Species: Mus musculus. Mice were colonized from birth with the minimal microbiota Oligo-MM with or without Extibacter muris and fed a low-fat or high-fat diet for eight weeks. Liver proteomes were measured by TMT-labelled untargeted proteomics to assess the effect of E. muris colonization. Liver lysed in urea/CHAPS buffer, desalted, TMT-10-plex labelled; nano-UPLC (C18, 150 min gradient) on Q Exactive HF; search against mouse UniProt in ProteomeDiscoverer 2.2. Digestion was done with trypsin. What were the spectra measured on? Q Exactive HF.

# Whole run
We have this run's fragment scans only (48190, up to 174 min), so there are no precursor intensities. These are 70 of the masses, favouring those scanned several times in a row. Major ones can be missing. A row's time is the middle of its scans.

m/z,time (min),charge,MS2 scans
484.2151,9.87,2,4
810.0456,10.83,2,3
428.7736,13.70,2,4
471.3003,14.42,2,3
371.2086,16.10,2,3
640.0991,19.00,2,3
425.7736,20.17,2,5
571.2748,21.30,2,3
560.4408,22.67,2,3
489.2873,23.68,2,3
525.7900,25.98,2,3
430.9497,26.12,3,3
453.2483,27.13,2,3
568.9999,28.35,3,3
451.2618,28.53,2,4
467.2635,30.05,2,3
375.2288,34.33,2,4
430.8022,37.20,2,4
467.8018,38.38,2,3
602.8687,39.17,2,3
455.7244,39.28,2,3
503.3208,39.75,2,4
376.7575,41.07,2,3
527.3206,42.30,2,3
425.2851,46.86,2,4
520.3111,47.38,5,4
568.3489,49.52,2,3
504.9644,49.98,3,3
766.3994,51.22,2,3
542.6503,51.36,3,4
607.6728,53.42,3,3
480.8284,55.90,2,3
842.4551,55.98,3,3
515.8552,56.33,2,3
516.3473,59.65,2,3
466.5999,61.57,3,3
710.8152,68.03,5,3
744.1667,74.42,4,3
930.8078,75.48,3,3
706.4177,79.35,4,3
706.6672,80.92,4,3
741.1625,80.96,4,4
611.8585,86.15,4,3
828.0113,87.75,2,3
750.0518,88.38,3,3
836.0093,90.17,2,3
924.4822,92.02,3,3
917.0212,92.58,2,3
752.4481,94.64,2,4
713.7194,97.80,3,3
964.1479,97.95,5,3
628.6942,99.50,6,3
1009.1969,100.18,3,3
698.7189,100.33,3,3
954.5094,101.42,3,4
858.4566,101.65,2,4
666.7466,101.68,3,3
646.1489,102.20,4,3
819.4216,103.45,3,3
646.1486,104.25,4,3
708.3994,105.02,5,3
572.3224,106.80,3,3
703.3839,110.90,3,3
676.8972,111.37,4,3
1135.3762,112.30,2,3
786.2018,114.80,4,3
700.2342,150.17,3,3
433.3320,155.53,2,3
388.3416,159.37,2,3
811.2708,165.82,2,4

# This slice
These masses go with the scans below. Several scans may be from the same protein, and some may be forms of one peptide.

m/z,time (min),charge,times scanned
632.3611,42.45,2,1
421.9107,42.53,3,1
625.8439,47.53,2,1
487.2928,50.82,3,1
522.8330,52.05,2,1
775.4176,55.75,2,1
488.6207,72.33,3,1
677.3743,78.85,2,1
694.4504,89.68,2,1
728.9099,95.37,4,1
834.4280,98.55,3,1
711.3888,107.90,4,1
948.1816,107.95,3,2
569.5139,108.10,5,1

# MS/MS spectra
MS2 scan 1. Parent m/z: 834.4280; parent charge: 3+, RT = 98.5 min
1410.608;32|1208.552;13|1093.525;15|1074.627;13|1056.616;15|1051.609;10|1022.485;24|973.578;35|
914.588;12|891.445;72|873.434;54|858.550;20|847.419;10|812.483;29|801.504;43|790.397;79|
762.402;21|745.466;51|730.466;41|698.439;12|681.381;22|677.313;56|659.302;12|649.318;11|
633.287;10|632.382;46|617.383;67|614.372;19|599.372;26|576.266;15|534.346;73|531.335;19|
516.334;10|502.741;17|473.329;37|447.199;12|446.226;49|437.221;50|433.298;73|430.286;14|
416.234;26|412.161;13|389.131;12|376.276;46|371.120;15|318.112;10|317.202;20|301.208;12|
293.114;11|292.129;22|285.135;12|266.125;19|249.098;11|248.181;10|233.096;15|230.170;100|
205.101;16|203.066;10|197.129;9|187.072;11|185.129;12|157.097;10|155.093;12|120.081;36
Peptide matches:
* [+229.1629]-ADC[+57.0215]TITMADSDLLALM[+15.9949]TGK[+229.1629] | very strong
From: Sterol carrier protein 2 (Scp2, P32020)
Ion assignments:
cleaved tag: 230.170
b1: 301.208
internal MAD: 318.112
y1: 376.276
internal ADSD: 389.131
b2: 416.234
y2: 433.298
y3-18: 516.334
y3: 534.346
b3: 576.266
y4-64: 617.383
a4: 649.318
b4-18: 659.302
b4: 677.313
y4: 681.381
y5-64: 730.466
a5: 762.402
b5: 790.397
y6-64: 801.504
b6-18: 873.434
b6: 891.445
y7-64: 914.588
b7: 1022.485
b8: 1093.525
b9: 1208.552
b11: 1410.608

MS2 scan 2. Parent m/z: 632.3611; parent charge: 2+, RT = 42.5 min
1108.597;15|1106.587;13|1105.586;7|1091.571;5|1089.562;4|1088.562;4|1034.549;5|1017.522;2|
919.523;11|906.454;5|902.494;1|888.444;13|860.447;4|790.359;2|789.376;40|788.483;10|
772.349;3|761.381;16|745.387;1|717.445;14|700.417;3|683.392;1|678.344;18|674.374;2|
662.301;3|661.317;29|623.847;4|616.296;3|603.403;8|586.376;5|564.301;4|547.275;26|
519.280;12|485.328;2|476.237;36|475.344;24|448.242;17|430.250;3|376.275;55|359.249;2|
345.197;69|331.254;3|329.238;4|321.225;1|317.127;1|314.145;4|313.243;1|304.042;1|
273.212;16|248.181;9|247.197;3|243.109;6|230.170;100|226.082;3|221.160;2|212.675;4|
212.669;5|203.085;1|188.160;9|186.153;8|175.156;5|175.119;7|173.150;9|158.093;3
Peptide matches:
* [+229.1629]-DMANQVK[+229.1629] | very strong
From: Parkinson disease protein 7 homolog (Park7, Q99LX0)
Ion assignments:
internal MA: 203.085
cleaved tag: 230.170
internal NQ: 243.109
internal ANQ: 314.145
internal MAN: 317.127
b1: 345.197
y1-17: 359.249
y1: 376.275
a2: 448.242
y2: 475.344
b2: 476.237
a3: 519.280
b3: 547.275
y3-17: 586.376
y3: 603.403
precursor-17(2+): 623.847
b4: 661.317
y4-17: 700.417
y4: 717.445
a5: 761.381
b5-17: 772.349
y5: 788.483
b5: 789.376
a6: 860.447
b6: 888.444
y6-17: 902.494
y6: 919.523

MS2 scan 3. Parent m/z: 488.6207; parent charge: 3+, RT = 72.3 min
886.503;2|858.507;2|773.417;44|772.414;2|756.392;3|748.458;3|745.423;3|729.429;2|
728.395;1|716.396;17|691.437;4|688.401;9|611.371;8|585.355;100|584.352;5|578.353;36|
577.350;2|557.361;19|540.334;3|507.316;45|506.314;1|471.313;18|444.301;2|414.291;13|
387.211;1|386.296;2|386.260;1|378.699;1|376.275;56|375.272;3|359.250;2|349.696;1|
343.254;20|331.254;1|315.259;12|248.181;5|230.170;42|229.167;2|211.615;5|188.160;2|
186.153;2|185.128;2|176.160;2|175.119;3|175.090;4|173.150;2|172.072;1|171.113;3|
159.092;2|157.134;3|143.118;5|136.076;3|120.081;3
Peptide matches:
* [+229.1629]-IAGNMGLAMK[+229.1629] | very strong
From: Sterol carrier protein 2 (Scp2, P32020)
Ion assignments:
internal GL-28: 143.118
internal LA-28: 157.134
internal GL: 171.113
internal GN: 172.072
internal LA: 185.128
cleaved tag: 230.170
a1: 315.259
b1: 343.254
y1-17: 359.250
y1: 376.275
a2: 386.296
b2: 414.291
b3: 471.313
y2: 507.316
a4: 557.361
y3: 578.353
b4: 585.355
a5: 688.401
y4: 691.437
b5: 716.396
a6: 745.423
y5: 748.458
b6-17: 756.392
b6: 773.417
a7: 858.507
b7: 886.503

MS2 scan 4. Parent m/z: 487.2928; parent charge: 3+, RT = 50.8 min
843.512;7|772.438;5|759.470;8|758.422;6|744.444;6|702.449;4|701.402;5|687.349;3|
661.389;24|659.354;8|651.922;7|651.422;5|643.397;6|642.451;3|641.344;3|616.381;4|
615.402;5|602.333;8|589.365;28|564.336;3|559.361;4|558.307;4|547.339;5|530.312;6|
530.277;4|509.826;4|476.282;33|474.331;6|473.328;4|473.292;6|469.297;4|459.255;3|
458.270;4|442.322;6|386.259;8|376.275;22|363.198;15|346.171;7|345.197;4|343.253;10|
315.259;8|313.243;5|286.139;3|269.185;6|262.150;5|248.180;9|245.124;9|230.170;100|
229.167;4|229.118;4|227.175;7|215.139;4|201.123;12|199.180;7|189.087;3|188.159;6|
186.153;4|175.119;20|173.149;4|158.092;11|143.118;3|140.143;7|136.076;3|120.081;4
Peptide matches:
* VEK[+229.1629]DGLILTSR | very strong
From: Parkinson disease protein 7 homolog (Park7, Q99LX0)
Ion assignments:
y1-17: 158.092
y1: 175.119
a2: 201.123
b2: 229.118
cleaved tag: 230.170
y2-17: 245.124
y2: 262.150
internal DGL: 286.139
y3-17: 346.171
y3: 363.198
y4-18: 458.270
y4-17: 459.255
y4: 476.282
internal K[+229.1629]DG: 530.312
y5: 589.365
internal EK[+229.1629]D: 602.333
y9(2+): 616.381
internal K[+229.1629]DGL: 643.397
internal EK[+229.1629]DG: 659.354
b4: 701.402
y6: 702.449
b5: 758.422
y7: 759.470

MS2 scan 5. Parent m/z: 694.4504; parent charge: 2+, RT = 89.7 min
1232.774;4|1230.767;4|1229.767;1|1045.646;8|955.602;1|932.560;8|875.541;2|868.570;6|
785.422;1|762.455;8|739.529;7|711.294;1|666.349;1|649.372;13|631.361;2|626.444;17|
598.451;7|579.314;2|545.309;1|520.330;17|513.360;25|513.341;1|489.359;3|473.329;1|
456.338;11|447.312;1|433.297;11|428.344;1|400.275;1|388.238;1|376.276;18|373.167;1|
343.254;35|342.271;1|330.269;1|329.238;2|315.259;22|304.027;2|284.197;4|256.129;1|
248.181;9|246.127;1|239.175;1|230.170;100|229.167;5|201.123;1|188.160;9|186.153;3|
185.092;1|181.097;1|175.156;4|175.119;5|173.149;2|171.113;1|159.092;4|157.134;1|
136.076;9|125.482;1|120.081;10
Peptide matches:
* [+229.1629]-ILGLIESGK[+229.1629] | very strong
From: Aldehyde dehydrogenase, cytosolic 1 (Aldh1a7, O35945)
Ion assignments:
internal LG: 171.113
cleaved tag: 230.170
internal LGL: 284.197
a1: 315.259
b1: 343.254
y1: 376.276
a2: 428.344
y2: 433.297
b2: 456.338
b3: 513.360
y3: 520.330
a4: 598.451
b4: 626.444
y4-18: 631.361
y4: 649.372
b5: 739.529
y5: 762.455
b6: 868.570
y6: 875.541
y7: 932.560
b7: 955.602
y8: 1045.646

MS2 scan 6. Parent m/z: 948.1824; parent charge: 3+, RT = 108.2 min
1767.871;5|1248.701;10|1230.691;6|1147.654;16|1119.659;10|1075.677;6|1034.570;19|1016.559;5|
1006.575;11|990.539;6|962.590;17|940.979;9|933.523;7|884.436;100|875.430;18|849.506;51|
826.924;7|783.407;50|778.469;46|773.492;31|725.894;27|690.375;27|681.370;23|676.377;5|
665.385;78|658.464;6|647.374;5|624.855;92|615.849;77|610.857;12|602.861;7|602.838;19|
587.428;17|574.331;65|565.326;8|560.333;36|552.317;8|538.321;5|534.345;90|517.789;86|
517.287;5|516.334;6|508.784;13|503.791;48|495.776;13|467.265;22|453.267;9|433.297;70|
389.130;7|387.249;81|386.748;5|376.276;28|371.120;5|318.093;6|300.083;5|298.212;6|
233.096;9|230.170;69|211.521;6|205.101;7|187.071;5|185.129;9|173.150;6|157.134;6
Compared with scan 1, this peptide measures about 341.26 Da heavier. Shared peaks include that scan's y1, y2 and y3.
Peptide matches:
* [+229.1629]-K[+229.1629]ADC[+57.0215]TITMADSDLLALMTGK[+229.1629] | very strong
From: Sterol carrier protein 2 (Scp2, P32020)
Ion assignments:
internal LA-28: 157.134
internal LA: 185.129
internal AD: 187.071
internal TM-28: 205.101
cleaved tag: 230.170
internal TM: 233.096
internal LLA: 298.212
internal DSD-18: 300.083
internal DSD: 318.093
y1: 376.276
b3(2+): 387.249
internal ADSD: 389.130
y2: 433.297
b4(2+): 467.265
b5-18(2+): 508.784
y3-18: 516.334
b5(2+): 517.789
y3: 534.345
b6-18(2+): 565.326
b6(2+): 574.331
b1: 587.428
b7-18(2+): 615.849
b7(2+): 624.855
y4-18: 647.374
b2: 658.464
y4: 665.385
b8-18(2+): 681.370
b8(2+): 690.375
b9(2+): 725.894
b3: 773.492
y5: 778.469
b10(2+): 783.407
b11(2+): 826.924
y6: 849.506
b12-18(2+): 875.430
b12(2+): 884.436
b4: 933.523
b13(2+): 940.979
y7: 962.590
a5: 1006.575
b5-18: 1016.559
b5: 1034.570
y8: 1075.677
a6: 1119.659
b6: 1147.654
b7-18: 1230.691
b7: 1248.701
b12: 1767.871

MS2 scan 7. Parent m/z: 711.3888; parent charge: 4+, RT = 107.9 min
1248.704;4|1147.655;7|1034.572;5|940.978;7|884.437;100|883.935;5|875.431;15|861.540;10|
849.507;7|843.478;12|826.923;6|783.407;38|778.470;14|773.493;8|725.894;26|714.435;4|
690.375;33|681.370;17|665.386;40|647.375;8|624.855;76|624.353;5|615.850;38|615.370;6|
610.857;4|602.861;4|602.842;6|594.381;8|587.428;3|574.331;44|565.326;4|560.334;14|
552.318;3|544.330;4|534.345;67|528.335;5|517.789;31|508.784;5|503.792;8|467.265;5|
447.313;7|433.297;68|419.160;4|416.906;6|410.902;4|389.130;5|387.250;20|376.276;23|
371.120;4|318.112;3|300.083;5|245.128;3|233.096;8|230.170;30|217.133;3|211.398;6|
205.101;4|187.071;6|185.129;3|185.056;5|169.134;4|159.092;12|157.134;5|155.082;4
The same neutral mass as scan 6, in a different charge state and at about the same time. The peaks in common include that scan's b12(2+), b13(2+), y1, y2, y3, y4, y5 and y6.
Peptide matches:
* [+229.1629]-K[+229.1629]ADC[+57.0215]TITMADSDLLALMTGK[+229.1629] | very strong
From: Sterol carrier protein 2 (Scp2, P32020)
Ion assignments:
internal LA-28: 157.134
internal LA: 185.129
internal AD: 187.071
internal TM-28: 205.101
cleaved tag: 230.170
internal TM: 233.096
internal MAD: 318.112
y1: 376.276
b3(2+): 387.250
internal ADSD: 389.130
internal TMAD: 419.160
y2: 433.297
b4(2+): 467.265
b5-18(2+): 508.784
b5(2+): 517.789
y3: 534.345
b6-18(2+): 565.326
b6(2+): 574.331
b1: 587.428
b7-18(2+): 615.850
b7(2+): 624.855
y4-18: 647.375
y4: 665.386
b8-18(2+): 681.370
b8(2+): 690.375
b9(2+): 725.894
b3: 773.493
y5: 778.470
b10(2+): 783.407
b11(2+): 826.923
y6: 849.507
b12-18(2+): 875.431
b12(2+): 884.437
b13(2+): 940.978
b5: 1034.572
b6: 1147.655
b7: 1248.704
Probable second peptide in the scan: [+229.1629]-AAGVSVEPFWPGLFAK[+229.1629]/3 at m/z 712.08, with y2 447.313, b4 528.335, y3 594.381, b5 615.370, b6 714.435, b7 843.478, y6 861.540

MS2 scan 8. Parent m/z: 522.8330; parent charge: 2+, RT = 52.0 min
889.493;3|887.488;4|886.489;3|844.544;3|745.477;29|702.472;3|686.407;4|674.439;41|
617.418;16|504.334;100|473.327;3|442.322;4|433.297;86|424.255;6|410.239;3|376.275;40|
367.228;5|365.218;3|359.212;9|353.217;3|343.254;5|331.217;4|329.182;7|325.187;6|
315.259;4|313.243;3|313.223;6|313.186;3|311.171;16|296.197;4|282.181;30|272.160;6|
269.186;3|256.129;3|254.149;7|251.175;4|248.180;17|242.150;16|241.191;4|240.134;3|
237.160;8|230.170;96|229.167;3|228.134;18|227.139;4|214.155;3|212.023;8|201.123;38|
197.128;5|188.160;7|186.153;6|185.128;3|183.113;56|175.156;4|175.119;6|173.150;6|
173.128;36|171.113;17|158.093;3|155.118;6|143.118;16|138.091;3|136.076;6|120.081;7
Peptide matches:
* VTVAGLAGK[+229.1629] | very strong
From: Parkinson disease protein 7 homolog (Park7, Q99LX0)
Ion assignments:
internal VA-28: 143.118
internal VA: 171.113
a2: 173.128
b2-18: 183.113
internal LA: 185.128
b2: 201.123
internal VAG: 228.134
cleaved tag: 230.170
internal AGL: 242.150
internal TVA-18: 254.149
internal TVA: 272.160
b3-18: 282.181
internal AGLA: 313.186
internal TVAG: 329.182
b4-18: 353.217
y1: 376.275
b5-18: 410.239
y2: 433.297
y3: 504.334
y4: 617.418
y5: 674.439
y6: 745.477
y7: 844.544

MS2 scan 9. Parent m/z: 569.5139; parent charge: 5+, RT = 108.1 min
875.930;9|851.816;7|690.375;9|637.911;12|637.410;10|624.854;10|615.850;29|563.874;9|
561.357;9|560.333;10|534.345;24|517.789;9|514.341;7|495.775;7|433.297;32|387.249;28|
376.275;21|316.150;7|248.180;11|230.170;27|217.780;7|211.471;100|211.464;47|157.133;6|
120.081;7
Peptide matches:
* [+229.1629]-K[+229.1629]ADC[+57.0215]TITMADSDLLALMTGK[+229.1629] picked at isotope +1 | strong
From: Sterol carrier protein 2 (Scp2, P32020)
Ion assignments:
cleaved tag: 230.170
internal SDL: 316.150
y1: 376.275
b3(2+): 387.249
y2: 433.297
b5(2+): 517.789
y3: 534.345
b7-18(2+): 615.850
b7(2+): 624.854
b8(2+): 690.375
b12-17(2+): 875.930

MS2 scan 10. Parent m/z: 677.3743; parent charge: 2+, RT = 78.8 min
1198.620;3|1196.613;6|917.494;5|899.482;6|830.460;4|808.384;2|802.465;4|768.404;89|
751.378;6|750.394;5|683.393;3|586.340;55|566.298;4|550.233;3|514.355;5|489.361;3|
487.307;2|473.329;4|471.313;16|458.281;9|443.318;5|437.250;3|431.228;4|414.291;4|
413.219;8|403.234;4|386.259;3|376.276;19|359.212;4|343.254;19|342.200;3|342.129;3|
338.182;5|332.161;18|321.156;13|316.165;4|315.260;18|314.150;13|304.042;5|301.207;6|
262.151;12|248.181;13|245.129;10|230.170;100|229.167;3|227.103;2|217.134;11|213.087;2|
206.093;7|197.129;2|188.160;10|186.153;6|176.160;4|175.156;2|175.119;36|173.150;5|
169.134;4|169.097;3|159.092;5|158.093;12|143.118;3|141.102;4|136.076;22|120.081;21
Peptide matches:
* [+229.1629]-LQDPFSVYR | very strong
From: Succinate dehydrogenase [ubiquinone] iron-sulfur subunit, mitochondrial (Sdhb, Q9CQA3)
Ion assignments:
imm F: 120.081
imm Y: 136.076
y1-17: 158.093
y1: 175.119
internal DP: 213.087
internal PF-28: 217.134
cleaved tag: 230.170
internal PF: 245.129
internal PFS-18: 314.150
a1: 315.260
y2-17: 321.156
internal PFS: 332.161
y2: 338.182
b1: 343.254
internal PFSV: 431.228
y3: 437.250
a2: 443.318
b2: 471.313
b3: 586.340
b4: 683.393
y6-18: 750.394
y6-17: 751.378
y6: 768.404
a5: 802.465
b5: 830.460
b6-18: 899.482
b6: 917.494

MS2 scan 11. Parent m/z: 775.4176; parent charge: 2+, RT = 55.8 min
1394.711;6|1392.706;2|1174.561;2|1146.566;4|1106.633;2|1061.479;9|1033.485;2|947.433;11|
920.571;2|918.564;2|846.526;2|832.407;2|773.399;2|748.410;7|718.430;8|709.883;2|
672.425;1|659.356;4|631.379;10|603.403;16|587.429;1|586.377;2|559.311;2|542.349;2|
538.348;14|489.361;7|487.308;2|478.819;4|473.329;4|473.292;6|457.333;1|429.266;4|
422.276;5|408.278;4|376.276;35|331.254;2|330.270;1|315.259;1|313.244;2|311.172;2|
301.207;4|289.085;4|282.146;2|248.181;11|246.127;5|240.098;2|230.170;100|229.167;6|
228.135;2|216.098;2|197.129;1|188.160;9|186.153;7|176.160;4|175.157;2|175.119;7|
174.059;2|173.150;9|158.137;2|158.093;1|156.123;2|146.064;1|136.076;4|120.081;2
Peptide matches:
* [+42.0106]-MDADK[+229.1629]DNIK[+229.1629] | very strong
From: N-myc-interactor (Nmi, O35309)
Ion assignments:
a1: 146.064
b1: 174.059
cleaved tag: 230.170
b2: 289.085
y1: 376.276
y2: 489.361
y5(2+): 538.348
y3-17: 586.377
y3: 603.403
y7(2+): 631.379
internal DADK[+229.1629]: 659.356
y4: 718.430
b5: 832.407
b6: 947.433
a7: 1033.485
b7: 1061.479
a8: 1146.566
b8: 1174.561

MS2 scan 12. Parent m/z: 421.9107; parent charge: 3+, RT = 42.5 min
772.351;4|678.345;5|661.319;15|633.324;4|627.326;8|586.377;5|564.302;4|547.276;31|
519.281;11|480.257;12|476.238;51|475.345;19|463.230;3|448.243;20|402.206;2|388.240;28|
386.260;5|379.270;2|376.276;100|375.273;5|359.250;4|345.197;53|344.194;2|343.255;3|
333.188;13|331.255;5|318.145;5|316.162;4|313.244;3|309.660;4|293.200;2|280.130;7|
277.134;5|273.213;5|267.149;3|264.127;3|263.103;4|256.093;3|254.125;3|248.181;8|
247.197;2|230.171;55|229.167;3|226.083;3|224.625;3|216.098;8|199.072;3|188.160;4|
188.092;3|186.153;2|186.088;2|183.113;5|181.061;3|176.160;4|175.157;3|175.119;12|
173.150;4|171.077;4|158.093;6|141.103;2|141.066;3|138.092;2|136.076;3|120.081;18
The same neutral mass as scan 2, at another charge and at about the same time. Shared peaks include scan 2's b1, b2, b3, b4, y1 and y2.
Peptide matches:
* [+229.1629]-DMANQVK[+229.1629] | very strong
From: Parkinson disease protein 7 homolog (Park7, Q99LX0)
Ion assignments:
internal AN-28: 158.093
internal AN: 186.088
cleaved tag: 230.171
b1: 345.197
y1-17: 359.250
y1: 376.276
a2: 448.243
y2: 475.345
b2: 476.238
a3: 519.281
b3: 547.276
y3-17: 586.377
a4: 633.324
b4: 661.319
b5-17: 772.351

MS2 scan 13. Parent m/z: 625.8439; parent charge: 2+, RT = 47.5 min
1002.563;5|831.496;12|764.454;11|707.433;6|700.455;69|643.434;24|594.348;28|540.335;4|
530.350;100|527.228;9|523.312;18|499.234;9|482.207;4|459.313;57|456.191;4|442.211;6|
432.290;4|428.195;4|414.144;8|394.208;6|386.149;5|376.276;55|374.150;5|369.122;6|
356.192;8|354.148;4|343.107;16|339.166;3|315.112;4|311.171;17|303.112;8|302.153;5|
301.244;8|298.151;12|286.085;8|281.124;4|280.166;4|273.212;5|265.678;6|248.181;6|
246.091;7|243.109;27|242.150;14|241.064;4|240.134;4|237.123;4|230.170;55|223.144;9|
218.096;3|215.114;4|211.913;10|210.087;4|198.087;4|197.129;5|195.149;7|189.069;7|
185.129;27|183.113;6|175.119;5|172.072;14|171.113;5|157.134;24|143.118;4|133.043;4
Peptide matches:
* IAGNMGLAM[+15.9949]K[+229.1629] | very strong
From: Sterol carrier protein 2 (Scp2, P32020)
Ion assignments:
a2: 157.134
b2: 185.129
cleaved tag: 230.170
b3: 242.150
internal AGN: 243.109
internal MGL: 302.153
internal GNM: 303.112
b4-17: 339.166
b4: 356.192
internal AGNM: 374.150
y1: 376.276
y2-64: 459.313
y2: 523.312
b6-17: 527.228
y3-64: 530.350
y3: 594.348
y4-64: 643.434
y5-64: 700.455
y4: 707.433
y5: 764.454
y6-64: 831.496
y8-64: 1002.563

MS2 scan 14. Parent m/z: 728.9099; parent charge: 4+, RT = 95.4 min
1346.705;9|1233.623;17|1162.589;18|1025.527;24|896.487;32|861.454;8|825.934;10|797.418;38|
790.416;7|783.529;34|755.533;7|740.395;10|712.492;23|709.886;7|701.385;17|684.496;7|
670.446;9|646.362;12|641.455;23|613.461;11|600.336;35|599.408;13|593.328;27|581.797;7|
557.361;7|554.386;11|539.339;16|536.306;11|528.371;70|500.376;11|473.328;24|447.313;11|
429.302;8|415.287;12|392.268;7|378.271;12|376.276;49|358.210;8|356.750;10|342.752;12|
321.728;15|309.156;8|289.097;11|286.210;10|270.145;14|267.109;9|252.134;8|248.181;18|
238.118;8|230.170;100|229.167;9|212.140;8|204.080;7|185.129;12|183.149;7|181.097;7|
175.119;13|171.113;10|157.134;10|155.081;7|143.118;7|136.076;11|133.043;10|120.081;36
Peptide matches:
* K[+229.1629]GLIAAIC[+57.0215]AGPTALLAHEVGFGC[+57.0215]K[+229.1629] | strong
* [+229.1629]-KGLIAAIC[+57.0215]AGPTALLAHEVGFGC[+57.0215]K[+229.1629] | very weak
From: Parkinson disease protein 7 homolog (Park7, Q99LX0)
Ion assignments under the best match:
imm F: 120.081
imm C(cam): 133.043
internal GL-28: 143.118
internal GP: 155.081
internal IA-28: 157.134
internal GL: 171.113
internal IA: 185.129
cleaved tag: 230.170
internal PTA-18: 252.134
internal HE: 267.109
internal PTA: 270.145
internal C[+57.0215]AG: 289.097
b5(2+): 356.750
y1: 376.276
b6(2+): 392.268
b2: 415.287
a3: 500.376
b3: 528.371
y2: 536.306
y8(2+): 581.797
y3: 593.328
a4: 613.461
b4: 641.455
a5: 684.496
b5: 712.492
y4: 740.395
a6: 755.533
b6: 783.529
y5: 797.418
y6: 896.487
y7: 1025.527
y8: 1162.589
y9: 1233.623
y10: 1346.705

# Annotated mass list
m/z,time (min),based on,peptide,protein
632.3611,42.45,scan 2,[+229.1629]-DMANQVK[+229.1629],Park7
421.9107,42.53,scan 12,[+229.1629]-DMANQVK[+229.1629],Park7
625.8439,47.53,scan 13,IAGNMGLAM[+15.9949]K[+229.1629],Scp2
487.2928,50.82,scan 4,VEK[+229.1629]DGLILTSR,Park7
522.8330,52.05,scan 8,VTVAGLAGK[+229.1629],Park7
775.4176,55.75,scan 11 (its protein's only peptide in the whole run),[+42.0106]-MDADK[+229.1629]DNIK[+229.1629],Nmi (rests on one peptide)
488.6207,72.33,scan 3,[+229.1629]-IAGNMGLAMK[+229.1629],Scp2
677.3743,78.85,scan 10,[+229.1629]-LQDPFSVYR,Sdhb
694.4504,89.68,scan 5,[+229.1629]-ILGLIESGK[+229.1629],Aldh1a7
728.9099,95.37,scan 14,K[+229.1629]GLIAAIC[+57.0215]AGPTALLAHEVGFGC[+57.0215]K[+229.1629] (site uncertain),Park7
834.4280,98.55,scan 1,[+229.1629]-ADC[+57.0215]TITMADSDLLALM[+15.9949]TGK[+229.1629],Scp2
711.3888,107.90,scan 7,[+229.1629]-K[+229.1629]ADC[+57.0215]TITMADSDLLALMTGK[+229.1629],Scp2
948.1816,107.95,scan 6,[+229.1629]-K[+229.1629]ADC[+57.0215]TITMADSDLLALMTGK[+229.1629],Scp2
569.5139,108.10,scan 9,[+229.1629]-K[+229.1629]ADC[+57.0215]TITMADSDLLALMTGK[+229.1629] picked at isotope +1,Scp2

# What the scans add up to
- Scans 1, 3, 6, 7, 9 and 13: 3 peptides of Sterol carrier protein 2 (Scp2, P32020). These scans cover residues 492-511 and 525-534 of its 547 residues.
- Scans 2, 4, 8, 12 and 14: 4 peptides of Parkinson disease protein 7 homolog (Park7, Q99LX0). These scans cover residues 33-41, 99-122, 146-156 and 176-182 of its 189 residues.